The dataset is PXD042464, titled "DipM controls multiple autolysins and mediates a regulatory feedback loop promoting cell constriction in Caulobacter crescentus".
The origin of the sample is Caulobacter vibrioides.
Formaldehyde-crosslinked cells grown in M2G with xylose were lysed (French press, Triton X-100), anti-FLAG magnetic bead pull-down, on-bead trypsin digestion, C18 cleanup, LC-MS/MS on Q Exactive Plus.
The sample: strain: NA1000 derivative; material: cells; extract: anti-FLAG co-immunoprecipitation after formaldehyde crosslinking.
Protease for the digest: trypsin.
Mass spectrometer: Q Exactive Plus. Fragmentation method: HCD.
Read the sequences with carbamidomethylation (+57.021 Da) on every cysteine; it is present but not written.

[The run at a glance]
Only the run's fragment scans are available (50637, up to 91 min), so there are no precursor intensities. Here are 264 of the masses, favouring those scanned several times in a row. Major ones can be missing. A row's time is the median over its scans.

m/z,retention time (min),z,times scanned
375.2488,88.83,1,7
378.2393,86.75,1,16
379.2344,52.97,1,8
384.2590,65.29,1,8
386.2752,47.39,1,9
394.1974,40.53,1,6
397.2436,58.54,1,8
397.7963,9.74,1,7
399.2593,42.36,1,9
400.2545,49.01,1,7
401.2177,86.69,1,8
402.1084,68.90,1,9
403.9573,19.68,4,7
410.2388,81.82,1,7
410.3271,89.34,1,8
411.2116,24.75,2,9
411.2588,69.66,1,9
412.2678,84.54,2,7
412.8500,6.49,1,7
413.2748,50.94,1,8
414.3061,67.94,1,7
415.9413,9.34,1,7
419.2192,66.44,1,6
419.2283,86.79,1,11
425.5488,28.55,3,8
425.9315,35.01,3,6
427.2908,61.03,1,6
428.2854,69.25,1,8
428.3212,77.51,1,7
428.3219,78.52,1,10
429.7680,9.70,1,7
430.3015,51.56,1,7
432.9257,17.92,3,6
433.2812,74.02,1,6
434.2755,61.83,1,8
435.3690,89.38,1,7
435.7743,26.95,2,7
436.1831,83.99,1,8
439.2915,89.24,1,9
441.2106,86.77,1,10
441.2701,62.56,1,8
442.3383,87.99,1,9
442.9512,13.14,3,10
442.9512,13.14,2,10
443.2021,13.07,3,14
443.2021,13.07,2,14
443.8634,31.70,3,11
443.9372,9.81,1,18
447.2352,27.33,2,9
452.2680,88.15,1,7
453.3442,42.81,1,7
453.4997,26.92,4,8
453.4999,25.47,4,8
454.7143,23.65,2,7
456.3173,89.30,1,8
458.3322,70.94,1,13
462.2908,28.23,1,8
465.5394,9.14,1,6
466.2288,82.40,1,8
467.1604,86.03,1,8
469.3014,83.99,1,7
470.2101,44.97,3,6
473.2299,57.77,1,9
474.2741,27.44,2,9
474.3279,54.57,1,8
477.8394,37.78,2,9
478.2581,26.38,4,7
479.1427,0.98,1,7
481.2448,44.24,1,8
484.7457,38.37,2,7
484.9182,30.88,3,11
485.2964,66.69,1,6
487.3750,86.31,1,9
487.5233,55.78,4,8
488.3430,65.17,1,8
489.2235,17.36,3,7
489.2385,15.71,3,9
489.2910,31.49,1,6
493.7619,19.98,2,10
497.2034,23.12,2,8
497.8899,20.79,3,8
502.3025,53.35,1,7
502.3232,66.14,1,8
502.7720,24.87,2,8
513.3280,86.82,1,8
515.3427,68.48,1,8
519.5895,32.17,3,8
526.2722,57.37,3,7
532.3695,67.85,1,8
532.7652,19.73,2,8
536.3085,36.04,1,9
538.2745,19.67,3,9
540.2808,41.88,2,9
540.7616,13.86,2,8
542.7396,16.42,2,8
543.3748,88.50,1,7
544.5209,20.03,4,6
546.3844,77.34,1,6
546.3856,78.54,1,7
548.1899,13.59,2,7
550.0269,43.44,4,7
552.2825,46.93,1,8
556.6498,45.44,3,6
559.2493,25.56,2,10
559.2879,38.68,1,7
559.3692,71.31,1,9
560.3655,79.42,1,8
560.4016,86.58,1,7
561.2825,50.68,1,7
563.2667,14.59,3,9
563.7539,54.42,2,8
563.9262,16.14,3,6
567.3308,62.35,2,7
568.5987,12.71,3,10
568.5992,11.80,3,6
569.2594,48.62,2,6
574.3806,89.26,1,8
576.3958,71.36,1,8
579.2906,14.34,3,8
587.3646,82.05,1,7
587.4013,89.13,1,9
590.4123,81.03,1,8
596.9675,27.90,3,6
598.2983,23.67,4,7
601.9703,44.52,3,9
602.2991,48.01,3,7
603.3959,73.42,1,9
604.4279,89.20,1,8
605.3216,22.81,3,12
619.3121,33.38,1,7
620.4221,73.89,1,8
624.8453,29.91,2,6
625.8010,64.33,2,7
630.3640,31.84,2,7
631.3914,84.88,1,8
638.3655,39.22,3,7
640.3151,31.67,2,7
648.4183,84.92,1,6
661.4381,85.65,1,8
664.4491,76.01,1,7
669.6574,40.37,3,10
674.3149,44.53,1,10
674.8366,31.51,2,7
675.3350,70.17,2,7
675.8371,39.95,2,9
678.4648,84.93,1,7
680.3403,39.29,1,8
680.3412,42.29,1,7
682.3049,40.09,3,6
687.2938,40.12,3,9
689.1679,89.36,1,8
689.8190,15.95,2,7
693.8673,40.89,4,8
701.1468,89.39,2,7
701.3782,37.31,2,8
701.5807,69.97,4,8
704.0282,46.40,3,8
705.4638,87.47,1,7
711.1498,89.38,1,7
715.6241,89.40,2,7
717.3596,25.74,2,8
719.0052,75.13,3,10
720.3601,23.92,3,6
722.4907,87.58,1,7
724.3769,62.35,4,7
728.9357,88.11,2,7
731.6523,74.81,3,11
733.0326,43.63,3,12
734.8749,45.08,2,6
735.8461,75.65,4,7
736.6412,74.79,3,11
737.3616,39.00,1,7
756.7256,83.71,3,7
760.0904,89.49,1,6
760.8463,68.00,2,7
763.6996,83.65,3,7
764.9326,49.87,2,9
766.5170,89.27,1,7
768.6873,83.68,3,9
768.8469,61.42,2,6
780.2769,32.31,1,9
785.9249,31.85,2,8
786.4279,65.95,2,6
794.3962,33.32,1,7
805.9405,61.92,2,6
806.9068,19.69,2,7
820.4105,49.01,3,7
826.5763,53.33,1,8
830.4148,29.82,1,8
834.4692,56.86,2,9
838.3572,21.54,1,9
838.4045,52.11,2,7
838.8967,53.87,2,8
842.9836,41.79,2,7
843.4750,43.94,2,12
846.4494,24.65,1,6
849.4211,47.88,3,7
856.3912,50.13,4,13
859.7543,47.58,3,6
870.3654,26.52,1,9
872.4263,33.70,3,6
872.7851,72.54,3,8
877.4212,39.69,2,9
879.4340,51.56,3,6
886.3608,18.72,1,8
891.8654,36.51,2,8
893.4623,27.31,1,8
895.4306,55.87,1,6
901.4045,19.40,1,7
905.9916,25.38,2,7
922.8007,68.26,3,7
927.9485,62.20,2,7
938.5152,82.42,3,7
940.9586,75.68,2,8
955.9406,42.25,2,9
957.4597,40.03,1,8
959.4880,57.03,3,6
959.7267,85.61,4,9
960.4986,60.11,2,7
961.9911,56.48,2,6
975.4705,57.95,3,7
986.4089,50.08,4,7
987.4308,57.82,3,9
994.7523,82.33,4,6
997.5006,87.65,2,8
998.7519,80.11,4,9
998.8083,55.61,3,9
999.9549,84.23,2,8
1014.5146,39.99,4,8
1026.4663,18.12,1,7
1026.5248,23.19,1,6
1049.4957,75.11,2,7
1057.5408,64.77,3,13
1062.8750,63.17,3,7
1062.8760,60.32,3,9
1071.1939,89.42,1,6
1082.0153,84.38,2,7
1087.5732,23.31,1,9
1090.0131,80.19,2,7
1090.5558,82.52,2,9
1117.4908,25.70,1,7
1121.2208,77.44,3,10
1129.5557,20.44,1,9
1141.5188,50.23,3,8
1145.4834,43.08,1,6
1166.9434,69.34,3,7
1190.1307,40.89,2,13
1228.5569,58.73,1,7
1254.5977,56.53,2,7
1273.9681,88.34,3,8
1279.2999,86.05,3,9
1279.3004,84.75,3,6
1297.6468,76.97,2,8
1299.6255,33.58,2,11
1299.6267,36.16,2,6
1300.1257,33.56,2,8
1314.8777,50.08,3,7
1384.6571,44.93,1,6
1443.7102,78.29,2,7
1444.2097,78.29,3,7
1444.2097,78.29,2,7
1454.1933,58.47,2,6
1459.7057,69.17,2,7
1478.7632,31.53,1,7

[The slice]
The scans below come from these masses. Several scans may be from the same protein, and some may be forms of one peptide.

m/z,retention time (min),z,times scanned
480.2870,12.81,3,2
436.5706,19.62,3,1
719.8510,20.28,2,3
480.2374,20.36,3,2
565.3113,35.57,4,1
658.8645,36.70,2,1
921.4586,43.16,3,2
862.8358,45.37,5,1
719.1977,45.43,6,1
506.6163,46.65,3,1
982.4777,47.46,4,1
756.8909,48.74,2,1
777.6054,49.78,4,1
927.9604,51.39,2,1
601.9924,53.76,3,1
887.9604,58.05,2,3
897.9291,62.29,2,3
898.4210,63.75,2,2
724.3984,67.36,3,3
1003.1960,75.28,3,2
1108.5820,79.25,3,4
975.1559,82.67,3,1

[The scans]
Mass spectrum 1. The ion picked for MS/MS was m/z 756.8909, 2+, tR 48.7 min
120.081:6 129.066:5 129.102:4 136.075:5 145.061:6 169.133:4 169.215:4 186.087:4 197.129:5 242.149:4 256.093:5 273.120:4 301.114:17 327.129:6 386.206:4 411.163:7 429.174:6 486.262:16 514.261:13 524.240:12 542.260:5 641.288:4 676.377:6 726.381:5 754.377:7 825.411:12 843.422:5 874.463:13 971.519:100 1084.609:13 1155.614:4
Peptide call: GAN[+0.9840]GGALPPDMSLLAK
Conf.: 0.85
Ion assignments:
120.081 6 ?
129.066 5 b2
129.102 4 y1-H2O
136.075 5 ?
145.061 6 ?
169.133 4 ?
169.215 4 ?
186.087 4 internal-GGA
197.129 5 ?
242.149 4 internal-GAL
256.093 5 ?
273.120 4 a4
301.114 17 b4
327.129 6 ?
386.206 4 ?
411.163 7 b6-H2O
429.174 6 b6
486.262 16 y9++
514.261 13 a7
524.240 12 b7-H2O
542.260 5 b7
641.288 4 ?
676.377 6 ?
726.381 5 ?
754.377 7 ?
825.411 12 ?
843.422 5 ?
874.463 13 y8
971.519 100 y9
1084.609 13 y10
1155.614 4 ?

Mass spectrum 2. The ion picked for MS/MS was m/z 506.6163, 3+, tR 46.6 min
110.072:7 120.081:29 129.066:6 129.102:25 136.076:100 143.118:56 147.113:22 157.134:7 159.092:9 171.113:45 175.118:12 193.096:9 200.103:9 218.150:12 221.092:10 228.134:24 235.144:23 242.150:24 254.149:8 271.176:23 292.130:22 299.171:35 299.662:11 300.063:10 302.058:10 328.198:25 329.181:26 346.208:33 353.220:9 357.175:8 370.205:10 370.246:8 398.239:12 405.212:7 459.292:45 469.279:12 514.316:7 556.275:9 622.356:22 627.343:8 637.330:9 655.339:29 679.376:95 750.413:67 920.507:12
Peptide call: VAAGVAEGLAGYIQAK
Conf.: 0.99
Ion assignments:
110.072 7 ?
120.081 29 ?
129.066 6 internal-AG
129.102 25 y1-H2O
136.076 100 imm. Y
143.118 56 a2
147.113 22 y1
157.134 7 ?
159.092 9 ?
171.113 45 b2
175.118 12 ?
193.096 9 internal-GY-CO
200.103 9 internal-QA
218.150 12 y2
221.092 10 internal-GY
228.134 24 internal-AGV
235.144 23 ?
242.150 24 b3
254.149 8 ?
271.176 23 a4
292.130 22 internal-AGY
299.171 35 b4
299.662 11 ?
300.063 10 ?
302.058 10 ?
328.198 25 y3-H2O
329.181 26 y3-NH3
346.208 33 y3
353.220 9 ?
357.175 8 internal-GVAE
370.205 10 ?
370.246 8 a5
398.239 12 b5
405.212 7 internal-YIQ
459.292 45 y4
469.279 12 b6
514.316 7 ?
556.275 9 ?
622.356 22 y5
627.343 8 a8
637.330 9 b8-H2O
655.339 29 b8
679.376 95 y6
750.413 67 y7
920.507 12 ?

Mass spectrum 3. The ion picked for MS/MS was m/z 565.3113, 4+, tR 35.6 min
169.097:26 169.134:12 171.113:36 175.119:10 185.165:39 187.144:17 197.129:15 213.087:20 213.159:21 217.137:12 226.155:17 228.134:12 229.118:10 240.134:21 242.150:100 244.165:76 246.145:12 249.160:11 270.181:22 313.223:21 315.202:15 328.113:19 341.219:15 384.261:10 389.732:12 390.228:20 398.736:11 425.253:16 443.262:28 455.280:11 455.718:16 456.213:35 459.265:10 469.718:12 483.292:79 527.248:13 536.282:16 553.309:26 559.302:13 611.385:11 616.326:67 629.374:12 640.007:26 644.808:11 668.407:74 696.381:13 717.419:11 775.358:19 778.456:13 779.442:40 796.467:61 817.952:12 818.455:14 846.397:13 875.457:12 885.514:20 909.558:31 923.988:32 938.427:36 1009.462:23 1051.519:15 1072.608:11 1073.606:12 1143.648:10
Peptide call: AGLVAPDDKTFAYIQGKPAAPK
Conf.: 0.99
Ion assignments:
169.097 26 internal-AP
169.134 12 ?
171.113 36 internal-GL
175.119 10 ?
185.165 39 internal-LV-CO
187.144 17 ?
197.129 15 ?
213.087 20 internal-PD
213.159 21 internal-LV
217.137 12 ?
226.155 17 y2-H2O
228.134 12 ?
229.118 10 ?
240.134 21 internal-PAA
242.150 100 b3
244.165 76 y2
246.145 12 ?
249.160 11 ?
270.181 22 internal-GLV
313.223 21 a4
315.202 15 y3
328.113 19 internal-PDD
341.219 15 b4
384.261 10 ?
389.732 12 ?
390.228 20 y8-NH3++
398.736 11 y8++
425.253 16 ?
443.262 28 ?
455.280 11 y9++
455.718 16 ?
456.213 35 ?
459.265 10 ?
469.718 12 ?
483.292 79 y5
527.248 13 ?
536.282 16 ?
553.309 26 ?
559.302 13 ?
611.385 11 y6
616.326 67 y17+++
629.374 12 ?
640.007 26 y18+++
644.808 11 ?
668.407 74 y7
696.381 13 y13++
717.419 11 ?
775.358 19 ?
778.456 13 ?
779.442 40 y8-NH3
796.467 61 y8
817.952 12 y15++
818.455 14 y15++ isotope
846.397 13 ?
875.457 12 y16++
885.514 20 ?
909.558 31 y9
923.988 32 y17++
938.427 36 ?
1009.462 23 ?
1051.519 15 ?
1072.608 11 y10
1073.606 12 y10 isotope
1143.648 10 y11

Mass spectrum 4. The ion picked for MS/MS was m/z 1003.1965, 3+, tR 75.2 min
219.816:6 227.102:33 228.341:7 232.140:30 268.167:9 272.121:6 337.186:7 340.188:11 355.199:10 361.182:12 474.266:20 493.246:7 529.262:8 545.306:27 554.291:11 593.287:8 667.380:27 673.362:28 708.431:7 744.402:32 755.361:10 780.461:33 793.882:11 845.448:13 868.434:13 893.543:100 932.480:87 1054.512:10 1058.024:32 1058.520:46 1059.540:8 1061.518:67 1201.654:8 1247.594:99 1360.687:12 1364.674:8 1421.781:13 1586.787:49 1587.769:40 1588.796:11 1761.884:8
Peptide call: GKGPDVILIPGLSSSPEIWESTAQALEGR
Conf.: 0.99
Ion assignments:
219.816 6 ?
227.102 33 internal-PE
228.341 7 ?
232.140 30 y2
268.167 9 internal-IPG
272.121 6 ?
337.186 7 y6++
340.188 11 internal-PEI
355.199 10 internal-PGLS
361.182 12 y3
474.266 20 y4
493.246 7 ?
529.262 8 internal-PGLSSS
545.306 27 y5
554.291 11 b6
593.287 8 ?
667.380 27 b7
673.362 28 y6
708.431 7 ?
744.402 32 y7
755.361 10 ?
780.461 33 b8
793.882 11 y14++
845.448 13 y8
868.434 13 ?
893.543 100 b9
932.480 87 y9
1054.512 10 ?
1058.024 32 y20++
1058.520 46 y20++ isotope
1059.540 8 ?
1061.518 67 y10
1201.654 8 ?
1247.594 99 y11
1360.687 12 y12
1364.674 8 ?
1421.781 13 b15
1586.787 49 y14
1587.769 40 ?
1588.796 11 ?
1761.884 8 ?

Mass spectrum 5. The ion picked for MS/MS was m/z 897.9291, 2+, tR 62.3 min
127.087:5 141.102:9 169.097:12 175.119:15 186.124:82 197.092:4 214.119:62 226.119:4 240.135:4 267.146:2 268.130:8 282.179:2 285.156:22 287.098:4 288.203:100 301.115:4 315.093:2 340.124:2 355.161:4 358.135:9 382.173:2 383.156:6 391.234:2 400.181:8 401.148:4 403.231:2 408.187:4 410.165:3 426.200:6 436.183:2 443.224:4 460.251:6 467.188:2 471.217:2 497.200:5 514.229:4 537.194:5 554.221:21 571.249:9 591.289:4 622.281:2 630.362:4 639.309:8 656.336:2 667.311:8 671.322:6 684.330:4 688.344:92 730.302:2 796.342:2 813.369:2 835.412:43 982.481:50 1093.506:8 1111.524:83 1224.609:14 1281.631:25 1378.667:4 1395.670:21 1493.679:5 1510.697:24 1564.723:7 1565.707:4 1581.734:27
Peptide call: NVADNGIEFFPMGDIR
Conf.: 0.99
Ion assignments:
127.087 5 ?
141.102 9 ?
169.097 12 ?
175.119 15 y1
186.124 82 a2
197.092 4 b2-NH3
214.119 62 b2
226.119 4 ?
240.135 4 ?
267.146 2 b3-H2O
268.130 8 b3-NH3
282.179 2 ?
285.156 22 b3
287.098 4 internal-DNG
288.203 100 y2
301.115 4 internal-ADN
315.093 2 ?
340.124 2 ?
355.161 4 ?
358.135 9 internal-ADNG
382.173 2 b4-H2O
383.156 6 b4-NH3
391.234 2 ?
400.181 8 b4
401.148 4 internal-PMGD
403.231 2 y3
408.187 4 ?
410.165 3 ?
426.200 6 ?
436.183 2 ?
443.224 4 y4-NH3
460.251 6 y4
467.188 2 ?
471.217 2 ?
497.200 5 b5-NH3
514.229 4 b5
537.194 5 ?
554.221 21 b6-NH3
571.249 9 b6
591.289 4 y5
622.281 2 ?
630.362 4 ?
639.309 8 ?
656.336 2 a7
667.311 8 b7-NH3
671.322 6 y6-NH3
684.330 4 b7
688.344 92 y6
730.302 2 ?
796.342 2 b8-NH3
813.369 2 b8
835.412 43 y7
982.481 50 y8
1093.506 8 y9-H2O
1111.524 83 y9
1224.609 14 y10
1281.631 25 y11
1378.667 4 ?
1395.670 21 y12
1493.679 5 y13-NH3
1510.697 24 y13
1564.723 7 y14-NH3
1565.707 4 ?
1581.734 27 y14

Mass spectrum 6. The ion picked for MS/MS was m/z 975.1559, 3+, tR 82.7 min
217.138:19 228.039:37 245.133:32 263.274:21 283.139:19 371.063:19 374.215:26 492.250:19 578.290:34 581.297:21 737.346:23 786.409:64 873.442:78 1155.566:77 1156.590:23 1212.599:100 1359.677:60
Peptide call: LMVVDMFPNLAVAYFGPGQSPESVAQR
Conf.: 0.90
Ion assignments:
217.138 19 a2
228.039 37 ?
245.133 32 b2
263.274 21 ?
283.139 19 internal-PGQ
371.063 19 ?
374.215 26 y3
492.250 19 y9-H2O++
578.290 34 y11++
581.297 21 ?
737.346 23 ?
786.409 64 y7
873.442 78 y8
1155.566 77 y11
1156.590 23 ?
1212.599 100 y12
1359.677 60 y13

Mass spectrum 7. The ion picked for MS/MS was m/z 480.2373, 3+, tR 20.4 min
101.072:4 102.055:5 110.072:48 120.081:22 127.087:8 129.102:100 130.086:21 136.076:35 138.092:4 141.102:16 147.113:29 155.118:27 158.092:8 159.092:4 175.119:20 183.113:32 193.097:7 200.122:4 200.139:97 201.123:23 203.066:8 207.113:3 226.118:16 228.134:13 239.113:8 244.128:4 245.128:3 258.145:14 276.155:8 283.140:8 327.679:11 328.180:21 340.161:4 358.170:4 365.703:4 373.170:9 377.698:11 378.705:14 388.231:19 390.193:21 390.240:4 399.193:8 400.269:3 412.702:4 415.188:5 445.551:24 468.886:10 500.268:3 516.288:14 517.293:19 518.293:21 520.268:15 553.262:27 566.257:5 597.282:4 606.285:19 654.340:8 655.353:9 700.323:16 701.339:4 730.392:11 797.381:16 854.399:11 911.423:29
Peptide call: NLGDKGGPFYNEK
Conf.: 0.99
Ion assignments:
101.072 4 ?
102.055 5 imm. E
110.072 48 ?
120.081 22 imm. F
127.087 8 ?
129.102 100 y1-H2O
130.086 21 y1-NH3
136.076 35 imm. Y
138.092 4 ?
141.102 16 ?
147.113 29 y1
155.118 27 ?
158.092 8 ?
159.092 4 ?
175.119 20 ?
183.113 32 ?
193.097 7 ?
200.122 4 ?
200.139 97 a2
201.123 23 ?
203.066 8 ?
207.113 3 ?
226.118 16 ?
228.134 13 b2
239.113 8 ?
244.128 4 internal-DK
245.128 3 internal-PF
258.145 14 y2-H2O
276.155 8 y2
283.140 8 ?
327.679 11 ?
328.180 21 ?
340.161 4 ?
358.170 4 internal-GDKG
365.703 4 ?
373.170 9 y3-NH3
377.698 11 ?
378.705 14 ?
388.231 19 ?
390.193 21 y3
390.240 4 ?
399.193 8 y6++
400.269 3 ?
412.702 4 ?
415.188 5 ?
445.551 24 ?
468.886 10 ?
500.268 3 ?
516.288 14 ?
517.293 19 ?
518.293 21 ?
520.268 15 y9++
553.262 27 y4
566.257 5 ?
597.282 4 y11-H2O++
606.285 19 y11++
654.340 8 ?
655.353 9 ?
700.323 16 y5
701.339 4 ?
730.392 11 ?
797.381 16 y6
854.399 11 y7
911.423 29 y8

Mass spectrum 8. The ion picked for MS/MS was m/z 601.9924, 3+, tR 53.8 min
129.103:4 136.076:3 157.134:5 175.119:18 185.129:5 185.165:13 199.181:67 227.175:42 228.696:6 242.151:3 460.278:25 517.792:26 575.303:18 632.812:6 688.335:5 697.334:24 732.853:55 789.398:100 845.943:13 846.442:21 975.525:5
Peptide call: ILLAEDDDSLRGFLAR
Conf.: 0.99
Ion assignments:
129.103 4 ?
136.076 3 ?
157.134 5 internal-LA-CO
175.119 18 y1
185.129 5 internal-LA
185.165 13 ?
199.181 67 a2
227.175 42 b2
228.696 6 ?
242.151 3 ?
460.278 25 y8++
517.792 26 y9++
575.303 18 y10++
632.812 6 y11++
688.335 5 y12-H2O++
697.334 24 y12++
732.853 55 y13++
789.398 100 y14++
845.943 13 y15++
846.442 21 y15++ isotope
975.525 5 ?

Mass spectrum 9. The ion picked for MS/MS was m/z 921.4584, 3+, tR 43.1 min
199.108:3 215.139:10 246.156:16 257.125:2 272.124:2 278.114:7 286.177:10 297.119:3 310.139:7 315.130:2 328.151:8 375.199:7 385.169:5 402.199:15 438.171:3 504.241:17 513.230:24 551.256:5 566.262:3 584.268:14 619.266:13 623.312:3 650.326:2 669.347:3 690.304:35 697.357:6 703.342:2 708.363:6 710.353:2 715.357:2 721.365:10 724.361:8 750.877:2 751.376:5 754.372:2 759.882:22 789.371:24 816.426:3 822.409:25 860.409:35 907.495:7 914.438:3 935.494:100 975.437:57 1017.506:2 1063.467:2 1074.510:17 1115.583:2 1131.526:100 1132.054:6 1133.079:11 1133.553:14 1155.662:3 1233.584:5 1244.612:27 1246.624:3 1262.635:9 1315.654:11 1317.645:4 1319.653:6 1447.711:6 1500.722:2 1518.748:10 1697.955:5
Peptide call: TLAVADHNIPTEGQALGVDAVADEEAR
Conf.: 0.99
Ion assignments:
199.108 3 internal-PT
215.139 10 b2
246.156 16 y2
257.125 2 internal-GQA
272.124 2 internal-GVD
278.114 7 ?
286.177 10 b3
297.119 3 internal-EGQ-H2O
310.139 7 y5++
315.130 2 internal-EGQ
328.151 8 internal-PTE
375.199 7 y3
385.169 5 internal-PTEG
402.199 15 ?
438.171 3 internal-ADHN
504.241 17 y4
513.230 24 internal-PTEGQ
551.256 5 ?
566.262 3 y11++
584.268 14 internal-PTEGQA
619.266 13 y5
623.312 3 b12-NH3++
650.326 2 ?
669.347 3 ?
690.304 35 y6
697.357 6 ?
703.342 2 ?
708.363 6 b7
710.353 2 ?
715.357 2 b14-H2O++
721.365 10 ?
724.361 8 b14++
750.877 2 y15++
751.376 5 b15-NH3++
754.372 2 ?
759.882 22 b15++
789.371 24 y7
816.426 3 b16++
822.409 25 b8
860.409 35 y8
907.495 7 a9
914.438 3 y18++
935.494 100 b9
975.437 57 y9
1017.506 2 ?
1063.467 2 ?
1074.510 17 y10
1115.583 2 b11-H2O
1131.526 100 y11
1132.054 6 ?
1133.079 11 ?
1133.553 14 ?
1155.662 3 ?
1233.584 5 ?
1244.612 27 y12
1246.624 3 ?
1262.635 9 b12
1315.654 11 y13
1317.645 4 ?
1319.653 6 b13
1447.711 6 b14
1500.722 2 y15
1518.748 10 b15
1697.955 5 ?

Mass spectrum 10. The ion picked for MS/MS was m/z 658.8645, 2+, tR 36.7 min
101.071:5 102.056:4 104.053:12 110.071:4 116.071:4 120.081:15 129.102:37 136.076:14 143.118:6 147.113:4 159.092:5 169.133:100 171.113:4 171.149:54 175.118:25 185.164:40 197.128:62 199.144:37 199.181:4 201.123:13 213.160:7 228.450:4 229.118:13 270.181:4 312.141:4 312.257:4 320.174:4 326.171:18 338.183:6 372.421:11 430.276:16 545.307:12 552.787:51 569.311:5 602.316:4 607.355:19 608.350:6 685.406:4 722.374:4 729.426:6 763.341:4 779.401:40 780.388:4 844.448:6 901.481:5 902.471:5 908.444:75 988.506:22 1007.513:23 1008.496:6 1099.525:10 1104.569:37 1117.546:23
Peptide call: LVPVEGDGVIYR
Conf.: 0.99
Ion assignments:
101.071 5 ?
102.056 4 imm. E
104.053 12 ?
110.071 4 ?
116.071 4 ?
120.081 15 ?
129.102 37 ?
136.076 14 imm. Y
143.118 6 ?
147.113 4 ?
159.092 5 ?
169.133 100 ?
171.113 4 ?
171.149 54 ?
175.118 25 y1
185.164 40 a2
197.128 62 ?
199.144 37 ?
199.181 4 ?
201.123 13 ?
213.160 7 b2
228.450 4 ?
229.118 13 ?
270.181 4 internal-GVI
312.141 4 ?
312.257 4 ?
320.174 4 ?
326.171 18 internal-PVE
338.183 6 y2
372.421 11 ?
430.276 16 ?
545.307 12 ?
552.787 51 y10++
569.311 5 ?
602.316 4 y11++
607.355 19 y5
608.350 6 ?
685.406 4 ?
722.374 4 y6
729.426 6 ?
763.341 4 ?
779.401 40 y7
780.388 4 ?
844.448 6 ?
901.481 5 ?
902.471 5 ?
908.444 75 y8
988.506 22 ?
1007.513 23 y9
1008.496 6 ?
1099.525 10 ?
1104.569 37 y10
1117.546 23 ?

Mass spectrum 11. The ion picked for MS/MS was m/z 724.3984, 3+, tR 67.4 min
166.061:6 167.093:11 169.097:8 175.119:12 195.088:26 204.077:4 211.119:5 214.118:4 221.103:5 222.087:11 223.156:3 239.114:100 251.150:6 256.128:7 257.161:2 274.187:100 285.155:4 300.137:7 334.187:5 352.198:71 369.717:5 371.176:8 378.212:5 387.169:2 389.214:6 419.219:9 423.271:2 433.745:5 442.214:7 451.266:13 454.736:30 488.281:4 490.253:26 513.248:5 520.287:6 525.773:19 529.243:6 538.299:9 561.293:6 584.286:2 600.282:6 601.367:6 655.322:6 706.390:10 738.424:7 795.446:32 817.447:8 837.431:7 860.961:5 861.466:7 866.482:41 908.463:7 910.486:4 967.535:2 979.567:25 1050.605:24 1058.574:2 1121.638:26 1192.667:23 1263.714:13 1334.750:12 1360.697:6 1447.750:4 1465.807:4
Peptide call: THLVSPAMAAAAAIAGHLVDVR
Conf.: 0.99
Ion assignments:
166.061 6 ?
167.093 11 internal-GH-CO
169.097 8 internal-PA
175.119 12 y1
195.088 26 internal-GH
204.077 4 ?
211.119 5 a2
214.118 4 internal-AAA
221.103 5 b2-H2O
222.087 11 ?
223.156 3 internal-HL-CO
239.114 100 b2
251.150 6 internal-HL
256.128 7 internal-SPA
257.161 2 y2-NH3
274.187 100 y2
285.155 4 internal-AAAA
300.137 7 internal-PAM
334.187 5 b3-H2O
352.198 71 b3
369.717 5 y6++
371.176 8 internal-PAMA
378.212 5 ?
387.169 2 internal-SPAM
389.214 6 y3
419.219 9 b8++
423.271 2 a4
433.745 5 y8++
442.214 7 internal-PAMAA
451.266 13 b4
454.736 30 b9++
488.281 4 y4
490.253 26 b10++
513.248 5 internal-PAMAAA
520.287 6 b5-H2O
525.773 19 b11++
529.243 6 ?
538.299 9 b5
561.293 6 b12++
584.286 2 ?
600.282 6 ?
601.367 6 y5
655.322 6 ?
706.390 10 b7
738.424 7 y6
795.446 32 y7
817.447 8 y17++
837.431 7 b8
860.961 5 y18++
861.466 7 y18++ isotope
866.482 41 y8
908.463 7 b9
910.486 4 y19++
967.535 2 ?
979.567 25 y9
1050.605 24 y10
1058.574 2 ?
1121.638 26 y11
1192.667 23 ?
1263.714 13 y13
1334.750 12 y14
1360.697 6 ?
1447.750 4 ?
1465.807 4 ?

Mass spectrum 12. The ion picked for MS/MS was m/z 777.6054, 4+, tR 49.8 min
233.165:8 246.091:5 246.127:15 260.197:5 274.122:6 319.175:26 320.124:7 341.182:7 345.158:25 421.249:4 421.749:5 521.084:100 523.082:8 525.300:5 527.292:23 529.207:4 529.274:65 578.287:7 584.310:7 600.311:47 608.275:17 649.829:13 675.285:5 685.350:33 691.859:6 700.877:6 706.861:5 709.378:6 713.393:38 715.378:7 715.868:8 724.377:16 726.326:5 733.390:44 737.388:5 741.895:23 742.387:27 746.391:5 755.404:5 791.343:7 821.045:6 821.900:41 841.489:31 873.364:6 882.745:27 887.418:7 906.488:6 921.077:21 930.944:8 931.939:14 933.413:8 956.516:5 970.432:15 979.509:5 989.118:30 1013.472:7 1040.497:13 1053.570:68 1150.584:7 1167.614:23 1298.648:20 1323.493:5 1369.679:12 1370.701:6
Peptide call: AAGFDWREPGCSMCLAMNPDKLAPQER
Conf.: 0.99
Ion assignments:
233.165 8 ?
246.091 5 internal-MN
246.127 15 internal-CL-CO
260.197 5 ?
274.122 6 internal-CL
319.175 26 ?
320.124 7 internal-GFD
341.182 7 internal-PDK
345.158 25 internal-CLA
421.249 4 y7++
421.749 5 ?
521.084 100 ?
523.082 8 ?
525.300 5 internal-PDKLA
527.292 23 y9++
529.207 4 ?
529.274 65 y4
578.287 7 ?
584.310 7 y10++
600.311 47 y5
608.275 17 ?
649.829 13 y11++
675.285 5 ?
685.350 33 y12++
691.859 6 ?
700.877 6 ?
706.861 5 ?
709.378 6 ?
713.393 38 y6
715.378 7 ?
715.868 8 ?
724.377 16 ?
726.326 5 ?
733.390 44 ?
737.388 5 ?
741.895 23 y13++
742.387 27 ?
746.391 5 ?
755.404 5 ?
791.343 7 ?
821.045 6 ?
821.900 41 y14++
841.489 31 y7
873.364 6 ?
882.745 27 y22+++
887.418 7 y15++
906.488 6 ?
921.077 21 y23+++
930.944 8 y16++
931.939 14 ?
933.413 8 b8
956.516 5 y8
970.432 15 ?
979.509 5 ?
989.118 30 y25+++
1013.472 7 ?
1040.497 13 ?
1053.570 68 y9
1150.584 7 y10-NH3
1167.614 23 y10
1298.648 20 y11
1323.493 5 ?
1369.679 12 y12
1370.701 6 ?

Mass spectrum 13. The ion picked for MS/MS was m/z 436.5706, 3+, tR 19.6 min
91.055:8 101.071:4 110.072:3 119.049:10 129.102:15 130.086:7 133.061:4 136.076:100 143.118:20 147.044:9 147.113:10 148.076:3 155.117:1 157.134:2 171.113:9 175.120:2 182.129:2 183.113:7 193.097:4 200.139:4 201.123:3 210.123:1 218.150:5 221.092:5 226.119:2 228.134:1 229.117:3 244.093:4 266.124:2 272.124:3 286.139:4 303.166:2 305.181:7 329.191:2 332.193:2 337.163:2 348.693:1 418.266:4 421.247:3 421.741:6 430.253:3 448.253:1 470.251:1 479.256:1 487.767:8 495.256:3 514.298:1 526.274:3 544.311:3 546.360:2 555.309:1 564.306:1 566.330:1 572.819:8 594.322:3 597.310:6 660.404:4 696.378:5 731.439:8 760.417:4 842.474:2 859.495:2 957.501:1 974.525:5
Peptide call: QVLDGVVAGHANK
Conf.: 0.85
Ion assignments:
91.055 8 ?
101.071 4 a1
110.072 3 imm. H
119.049 10 ?
129.102 15 y1-H2O
130.086 7 y1-NH3
133.061 4 ?
136.076 100 ?
143.118 20 ?
147.044 9 ?
147.113 10 y1
148.076 3 ?
155.117 1 ?
157.134 2 ?
171.113 9 ?
175.120 2 ?
182.129 2 ?
183.113 7 ?
193.097 4 ?
200.139 4 a2
201.123 3 ?
210.123 1 b2-H2O
218.150 5 ?
221.092 5 ?
226.119 2 ?
228.134 1 b2
229.117 3 ?
244.093 4 ?
266.124 2 ?
272.124 3 ?
286.139 4 ?
303.166 2 ?
305.181 7 ?
329.191 2 ?
332.193 2 y3
337.163 2 ?
348.693 1 y7++
418.266 4 ?
421.247 3 ?
421.741 6 ?
430.253 3 ?
448.253 1 ?
470.251 1 ?
479.256 1 ?
487.767 8 ?
495.256 3 b5-H2O
514.298 1 ?
526.274 3 y5
544.311 3 ?
546.360 2 ?
555.309 1 ?
564.306 1 ?
566.330 1 ?
572.819 8 ?
594.322 3 b6-H2O
597.310 6 y6
660.404 4 ?
696.378 5 y7
731.439 8 ?
760.417 4 ?
842.474 2 ?
859.495 2 ?
957.501 1 ?
974.525 5 ?
Likely co-fragmented peptide: YGLDQANKLSAK, 3+, precursor 436.57. Ions: y2 218.150, b2 221.092, y3 305.181, y4 418.266, y5 546.360, y6 660.404, y7 731.439, y8 859.495, y9 974.525

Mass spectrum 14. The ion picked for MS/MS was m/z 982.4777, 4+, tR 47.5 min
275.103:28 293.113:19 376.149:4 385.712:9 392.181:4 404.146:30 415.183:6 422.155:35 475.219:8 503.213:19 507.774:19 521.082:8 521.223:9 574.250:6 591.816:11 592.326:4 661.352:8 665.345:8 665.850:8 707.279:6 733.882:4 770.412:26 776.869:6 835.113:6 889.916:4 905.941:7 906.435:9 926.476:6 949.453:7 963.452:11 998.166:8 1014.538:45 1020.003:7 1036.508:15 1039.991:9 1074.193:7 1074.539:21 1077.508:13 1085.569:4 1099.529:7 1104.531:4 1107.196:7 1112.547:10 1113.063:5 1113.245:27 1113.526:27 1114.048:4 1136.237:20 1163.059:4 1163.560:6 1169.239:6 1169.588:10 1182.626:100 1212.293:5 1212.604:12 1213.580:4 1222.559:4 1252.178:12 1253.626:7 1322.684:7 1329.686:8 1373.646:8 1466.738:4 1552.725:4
Peptide call: EYEVADIDSETGDPIKRPATSADHFPAPFPNEIAAR
Conf.: 0.90
Ion assignments:
275.103 28 b2-H2O
293.113 19 b2
376.149 4 ?
385.712 9 y7++
392.181 4 internal-YEV
404.146 30 b3-H2O
415.183 6 internal-EVAD
422.155 35 b3
475.219 8 ?
503.213 19 b4-H2O
507.774 19 y9++
521.082 8 ?
521.223 9 b4
574.250 6 b5-H2O
591.816 11 y11++
592.326 4 ?
661.352 8 ?
665.345 8 y12++
665.850 8 y12++ isotope
707.279 6 b6
733.882 4 y13++
770.412 26 y7
776.869 6 ?
835.113 6 y23+++
889.916 4 ?
905.941 7 ?
906.435 9 ?
926.476 6 ?
949.453 7 ?
963.452 11 ?
998.166 8 y28+++
1014.538 45 y9
1020.003 7 ?
1036.508 15 y29+++
1039.991 9 ?
1074.193 7 y30+++
1074.539 21 y20-NH3++
1077.508 13 ?
1085.569 4 y10
1099.529 7 ?
1104.531 4 ?
1107.196 7 ?
1112.547 10 y31+++
1113.063 5 ?
1113.245 27 ?
1113.526 27 ?
1114.048 4 ?
1136.237 20 y32+++
1163.059 4 ?
1163.560 6 ?
1169.239 6 y33+++
1169.588 10 ?
1182.626 100 y11
1212.293 5 ?
1212.604 12 ?
1213.580 4 ?
1222.559 4 b23-NH3++
1252.178 12 y23++
1253.626 7 ?
1322.684 7 ?
1329.686 8 y12
1373.646 8 ?
1466.738 4 y13
1552.725 4 ?

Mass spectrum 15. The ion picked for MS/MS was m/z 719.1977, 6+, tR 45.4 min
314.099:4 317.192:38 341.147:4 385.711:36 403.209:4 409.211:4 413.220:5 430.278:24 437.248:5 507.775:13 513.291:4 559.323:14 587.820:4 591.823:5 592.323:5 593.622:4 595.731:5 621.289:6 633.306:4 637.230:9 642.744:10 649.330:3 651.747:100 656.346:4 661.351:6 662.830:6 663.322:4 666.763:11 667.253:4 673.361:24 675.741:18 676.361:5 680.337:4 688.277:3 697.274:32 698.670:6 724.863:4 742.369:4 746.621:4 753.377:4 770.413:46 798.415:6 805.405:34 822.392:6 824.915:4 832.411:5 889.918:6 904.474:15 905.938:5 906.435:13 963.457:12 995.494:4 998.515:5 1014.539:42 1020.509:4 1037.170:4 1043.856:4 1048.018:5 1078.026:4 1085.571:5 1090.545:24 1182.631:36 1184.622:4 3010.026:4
Relative to scan 14, this peptide measures about 383.26 Da heavier. The peaks in common include that scan's y7, y7++, y9, y9++, y10, y11 and y11++. Shifted by that mass: scan 14's b2 to 676.361 (b6 here), b3 to 805.405 (b7 here), b4 to 904.474 (b8 here), b6 to 1090.545 (b10 here).
Peptide call: AIAKEYEVADIDSETGDPIKRPATSADHFPAPFPNEIAAR
Conf.: 0.90
Ion assignments:
314.099 4 ?
317.192 38 y3
341.147 4 internal-PNE
385.711 36 y7++
403.209 4 b7++
409.211 4 ?
413.220 5 internal-FPAP
430.278 24 y4
437.248 5 ?
507.775 13 y9++
513.291 4 ?
559.323 14 y5
587.820 4 ?
591.823 5 y11++
592.323 5 y11++ isotope
593.622 4 ?
595.731 5 ?
621.289 6 ?
633.306 4 ?
637.230 9 ?
642.744 10 ?
649.330 3 ?
651.747 100 ?
656.346 4 y6-NH3
661.351 6 ?
662.830 6 ?
663.322 4 ?
666.763 11 ?
667.253 4 ?
673.361 24 y6
675.741 18 ?
676.361 5 b6
680.337 4 ?
688.277 3 ?
697.274 32 ?
698.670 6 ?
724.863 4 y13-H2O++
742.369 4 ?
746.621 4 ?
753.377 4 y7-NH3
770.413 46 y7
798.415 6 ?
805.405 34 b7
822.392 6 ?
824.915 4 ?
832.411 5 ?
889.918 6 ?
904.474 15 b8
905.938 5 ?
906.435 13 ?
963.457 12 ?
995.494 4 ?
998.515 5 ?
1014.539 42 y9
1020.509 4 ?
1037.170 4 ?
1043.856 4 ?
1048.018 5 ?
1078.026 4 ?
1085.571 5 y10
1090.545 24 b10
1182.631 36 y11
1184.622 4 ?
3010.026 4 ?

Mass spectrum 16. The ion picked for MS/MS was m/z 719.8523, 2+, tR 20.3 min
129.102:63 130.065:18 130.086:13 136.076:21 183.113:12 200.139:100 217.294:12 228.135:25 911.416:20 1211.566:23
Peptide call: NLGDKGGPFYNEK
Conf.: 0.60
Ion assignments:
129.102 63 y1-H2O
130.065 18 ?
130.086 13 y1-NH3
136.076 21 imm. Y
183.113 12 ?
200.139 100 a2
217.294 12 ?
228.135 25 b2
911.416 20 y8
1211.566 23 y11

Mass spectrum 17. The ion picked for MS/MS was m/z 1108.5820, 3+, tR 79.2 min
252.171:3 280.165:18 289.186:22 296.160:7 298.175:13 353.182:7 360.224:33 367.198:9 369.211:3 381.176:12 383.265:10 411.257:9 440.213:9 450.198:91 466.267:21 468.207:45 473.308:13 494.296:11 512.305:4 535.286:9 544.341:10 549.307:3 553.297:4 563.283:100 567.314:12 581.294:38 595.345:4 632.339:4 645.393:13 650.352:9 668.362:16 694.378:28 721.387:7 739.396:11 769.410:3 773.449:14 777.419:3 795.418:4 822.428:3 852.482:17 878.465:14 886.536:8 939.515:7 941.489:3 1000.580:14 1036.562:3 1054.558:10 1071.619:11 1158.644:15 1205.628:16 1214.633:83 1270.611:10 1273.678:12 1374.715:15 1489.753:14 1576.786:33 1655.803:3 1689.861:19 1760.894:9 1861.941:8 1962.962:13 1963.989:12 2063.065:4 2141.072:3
Peptide call: no confident match

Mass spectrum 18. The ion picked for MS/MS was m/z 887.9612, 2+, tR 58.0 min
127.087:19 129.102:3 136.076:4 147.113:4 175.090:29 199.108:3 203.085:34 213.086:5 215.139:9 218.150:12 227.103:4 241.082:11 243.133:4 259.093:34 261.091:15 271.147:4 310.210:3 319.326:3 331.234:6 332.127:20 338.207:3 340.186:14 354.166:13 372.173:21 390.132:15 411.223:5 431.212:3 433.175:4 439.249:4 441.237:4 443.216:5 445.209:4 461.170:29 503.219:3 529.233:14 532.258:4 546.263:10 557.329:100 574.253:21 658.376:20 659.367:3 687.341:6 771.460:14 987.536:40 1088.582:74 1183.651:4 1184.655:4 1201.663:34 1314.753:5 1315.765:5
Peptide call: AMEELLTTDLTPELAK
Conf.: 0.99
Ion assignments:
127.087 19 ?
129.102 3 y1-H2O
136.076 4 ?
147.113 4 y1
175.090 29 a2
199.108 3 internal-TP
203.085 34 b2
213.086 5 ?
215.139 9 internal-LT
218.150 12 y2
227.103 4 internal-PE
241.082 11 internal-EE-H2O
243.133 4 internal-EL
259.093 34 internal-EE
261.091 15 internal-ME
271.147 4 ?
310.210 3 ?
319.326 3 ?
331.234 6 y3
332.127 20 b3
338.207 3 ?
340.186 14 internal-PEL
354.166 13 ?
372.173 21 ?
390.132 15 internal-MEE
411.223 5 internal-PELA
431.212 3 internal-LTTD
433.175 4 a4
439.249 4 ?
441.237 4 internal-LTPE
443.216 5 ?
445.209 4 ?
461.170 29 b4
503.219 3 internal-MEEL
529.233 14 ?
532.258 4 ?
546.263 10 a5
557.329 100 y5
574.253 21 b5
658.376 20 y6
659.367 3 ?
687.341 6 b6
771.460 14 y7
987.536 40 y9
1088.582 74 y10
1183.651 4 y11-H2O
1184.655 4 y11-H2O isotope
1201.663 34 y11
1314.753 5 y12
1315.765 5 y12 isotope

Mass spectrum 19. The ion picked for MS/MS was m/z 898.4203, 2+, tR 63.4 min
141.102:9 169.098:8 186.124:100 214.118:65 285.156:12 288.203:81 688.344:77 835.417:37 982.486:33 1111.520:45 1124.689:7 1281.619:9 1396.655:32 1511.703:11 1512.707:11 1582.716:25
Against scan 5, this peptide measures about 0.98 Da heavier. Shared peaks include scan 5's b2, b3, y2, y6, y7, y8, y9 and y11. Moved by the same mass: scan 5's y12 to 1396.655, y13 to 1511.703, y14 to 1582.716.
Peptide call: NVADN[+0.9840]GIEFFPMGDIR
Conf.: 0.99
Ion assignments:
141.102 9 ?
169.098 8 ?
186.124 100 a2
214.118 65 b2
285.156 12 b3
288.203 81 y2
688.344 77 y6
835.417 37 y7
982.486 33 y8
1111.520 45 y9
1124.689 7 ?
1281.619 9 y11
1396.655 32 y12
1511.703 11 y13
1512.707 11 y13 isotope
1582.716 25 y14

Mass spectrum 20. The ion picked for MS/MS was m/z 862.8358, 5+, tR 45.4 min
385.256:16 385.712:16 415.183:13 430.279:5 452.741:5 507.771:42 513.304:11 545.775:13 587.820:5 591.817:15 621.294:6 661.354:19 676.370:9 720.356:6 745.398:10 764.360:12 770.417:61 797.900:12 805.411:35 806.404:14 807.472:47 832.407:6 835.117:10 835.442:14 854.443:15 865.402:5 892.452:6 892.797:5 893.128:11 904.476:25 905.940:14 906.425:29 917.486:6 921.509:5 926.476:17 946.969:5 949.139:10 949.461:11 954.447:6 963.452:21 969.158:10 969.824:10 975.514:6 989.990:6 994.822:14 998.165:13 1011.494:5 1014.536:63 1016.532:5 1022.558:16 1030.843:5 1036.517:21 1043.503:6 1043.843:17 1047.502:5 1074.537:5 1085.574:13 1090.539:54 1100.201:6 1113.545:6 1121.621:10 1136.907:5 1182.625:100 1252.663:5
The same neutral mass as scan 15, in a different charge state and at about the same time. The peaks in common include scan 15's y4, y7, y7++, y9, y9++, y10, y11 and y11++.
Peptide call: AIAKEYEVADIDSETGDPIKRPATSADHFPAPFPNEIAAR
Conf.: 0.90
Ion assignments:
385.256 16 ?
385.712 16 y7++
415.183 13 internal-EVAD
430.279 5 y4
452.741 5 b8++
507.771 42 y9++
513.304 11 b5
545.775 13 b10++
587.820 5 ?
591.817 15 y11++
621.294 6 ?
661.354 19 ?
676.370 9 b6
720.356 6 ?
745.398 10 ?
764.360 12 ?
770.417 61 y7
797.900 12 ?
805.411 35 b7
806.404 14 ?
807.472 47 ?
832.407 6 ?
835.117 10 y23+++
835.442 14 ?
854.443 15 ?
865.402 5 ?
892.452 6 y25+++
892.797 5 ?
893.128 11 ?
904.476 25 b8
905.940 14 ?
906.425 29 ?
917.486 6 y8
921.509 5 ?
926.476 17 ?
946.969 5 ?
949.139 10 ?
949.461 11 ?
954.447 6 ?
963.452 21 ?
969.158 10 y27+++
969.824 10 ?
975.514 6 b9
989.990 6 ?
994.822 14 ?
998.165 13 y28+++
1011.494 5 ?
1014.536 63 y9
1016.532 5 ?
1022.558 16 ?
1030.843 5 ?
1036.517 21 y29+++
1043.503 6 b29+++
1043.843 17 b29+++ isotope
1047.502 5 ?
1074.537 5 y20-NH3++
1085.574 13 y10
1090.539 54 b10
1100.201 6 ?
1113.545 6 ?
1121.621 10 ?
1136.907 5 ?
1182.625 100 y11
1252.663 5 ?

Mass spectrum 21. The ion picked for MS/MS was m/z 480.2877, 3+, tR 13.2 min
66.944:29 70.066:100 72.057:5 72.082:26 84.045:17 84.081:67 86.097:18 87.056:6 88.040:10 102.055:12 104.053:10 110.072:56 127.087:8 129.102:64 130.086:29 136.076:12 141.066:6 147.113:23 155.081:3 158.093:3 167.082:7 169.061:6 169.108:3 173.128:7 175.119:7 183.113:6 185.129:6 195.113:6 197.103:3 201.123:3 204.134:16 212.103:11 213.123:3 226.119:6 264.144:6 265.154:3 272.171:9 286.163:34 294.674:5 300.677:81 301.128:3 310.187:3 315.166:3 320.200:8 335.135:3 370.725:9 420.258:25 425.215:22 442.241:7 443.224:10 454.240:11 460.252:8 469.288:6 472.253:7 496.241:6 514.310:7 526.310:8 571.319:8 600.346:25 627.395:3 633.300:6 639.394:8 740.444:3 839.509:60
Peptide call: no confident match

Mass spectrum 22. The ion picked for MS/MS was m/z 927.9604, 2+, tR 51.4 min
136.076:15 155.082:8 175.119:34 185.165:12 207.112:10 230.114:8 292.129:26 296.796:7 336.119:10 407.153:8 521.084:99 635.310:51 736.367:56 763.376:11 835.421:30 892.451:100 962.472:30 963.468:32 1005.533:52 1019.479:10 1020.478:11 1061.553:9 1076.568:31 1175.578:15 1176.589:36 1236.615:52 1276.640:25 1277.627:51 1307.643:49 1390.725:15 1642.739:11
Peptide call: VLDGYACALGVTPSFER
Conf.: 0.99
Ion assignments:
136.076 15 imm. Y
155.082 8 ?
175.119 34 y1
185.165 12 a2
207.112 10 ?
230.114 8 ?
292.129 26 internal-GYA
296.796 7 ?
336.119 10 internal-DGY
407.153 8 internal-DGYA
521.084 99 ?
635.310 51 y5
736.367 56 y6
763.376 11 ?
835.421 30 y7
892.451 100 y8
962.472 30 ?
963.468 32 b9
1005.533 52 y9
1019.479 10 ?
1020.478 11 b10
1061.553 9 ?
1076.568 31 y10
1175.578 15 ?
1176.589 36 ?
1236.615 52 y11
1276.640 25 ?
1277.627 51 ?
1307.643 49 y12
1390.725 15 ?
1642.739 11 y15

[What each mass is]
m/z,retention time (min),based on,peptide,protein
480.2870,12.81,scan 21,unlabelled,-
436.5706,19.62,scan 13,QVLDGVVAGHANK,fixJ
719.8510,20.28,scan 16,NLGDKGGPFYNEK (uncertain),"Cytochrome c1 (A0A0H3C704), if the peptide is right"
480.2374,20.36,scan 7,NLGDKGGPFYNEK,Cytochrome c1 (A0A0H3C704)
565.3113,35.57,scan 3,AGLVAPDDKTFAYIQGKPAAPK,leuC
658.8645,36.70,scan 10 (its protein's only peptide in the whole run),LVPVEGDGVIYR,Glycosyltransferase (A0A0H3C787) (rests on one peptide)
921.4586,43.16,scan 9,TLAVADHNIPTEGQALGVDAVADEEAR,leuC
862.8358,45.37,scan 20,AIAKEYEVADIDSETGDPIKRPATSADHFPAPFPNEIAAR,Cytochrome c1 (A0A0H3C704)
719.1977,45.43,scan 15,AIAKEYEVADIDSETGDPIKRPATSADHFPAPFPNEIAAR,Cytochrome c1 (A0A0H3C704)
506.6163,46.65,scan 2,VAAGVAEGLAGYIQAK,Esterase lipase Family protein (A0A0H3C6Q2)
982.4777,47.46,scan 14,EYEVADIDSETGDPIKRPATSADHFPAPFPNEIAAR,Cytochrome c1 (A0A0H3C704)
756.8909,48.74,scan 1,GAN[+0.9840]GGALPPDMSLLAK,Cytochrome c1 (A0A0H3C704)
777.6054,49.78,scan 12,AAGFDWREPGCSMCLAMNPDKLAPQER,leuC
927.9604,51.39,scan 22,VLDGYACALGVTPSFER,Acid phosphatase (A0A0H3C548)
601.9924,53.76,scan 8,ILLAEDDDSLRGFLAR,cpdR
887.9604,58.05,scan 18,AMEELLTTDLTPELAK,Esterase lipase Family protein (A0A0H3C6Q2)
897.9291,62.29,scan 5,NVADNGIEFFPMGDIR,leuC
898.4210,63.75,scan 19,NVADN[+0.9840]GIEFFPMGDIR,leuC
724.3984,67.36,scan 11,THLVSPAMAAAAAIAGHLVDVR,leuC
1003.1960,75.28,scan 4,GKGPDVILIPGLSSSPEIWESTAQALEGR,Esterase lipase Family protein (A0A0H3C6Q2)
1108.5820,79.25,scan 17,unlabelled,-
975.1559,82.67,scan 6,LMVVDMFPNLAVAYFGPGQSPESVAQR,Esterase lipase Family protein (A0A0H3C6Q2)

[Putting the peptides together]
- Scans 1, 7, 14, 15 and 20: 4 peptides of Cytochrome c1 (CCNA_00507, A0A0H3C704). These scans cover residues 72-84 and 96-151 of its 281 residues. Scan 16 may belong here too.
- Scans 2, 4, 6 and 18: 4 peptides of Esterase lipase Family protein (CCNA_00388, A0A0H3C6Q2). These scans cover residues 36-64, 88-103, 134-160 and 212-227 of its 293 residues.
- Scans 3, 5, 9, 11, 12 and 19: 5 peptides of 3-isopropylmalate dehydratase large subunit (leuC, B8GY66). These scans cover residues 57-83, 92-107, 233-254, 405-431 and 450-471 of its 479 residues.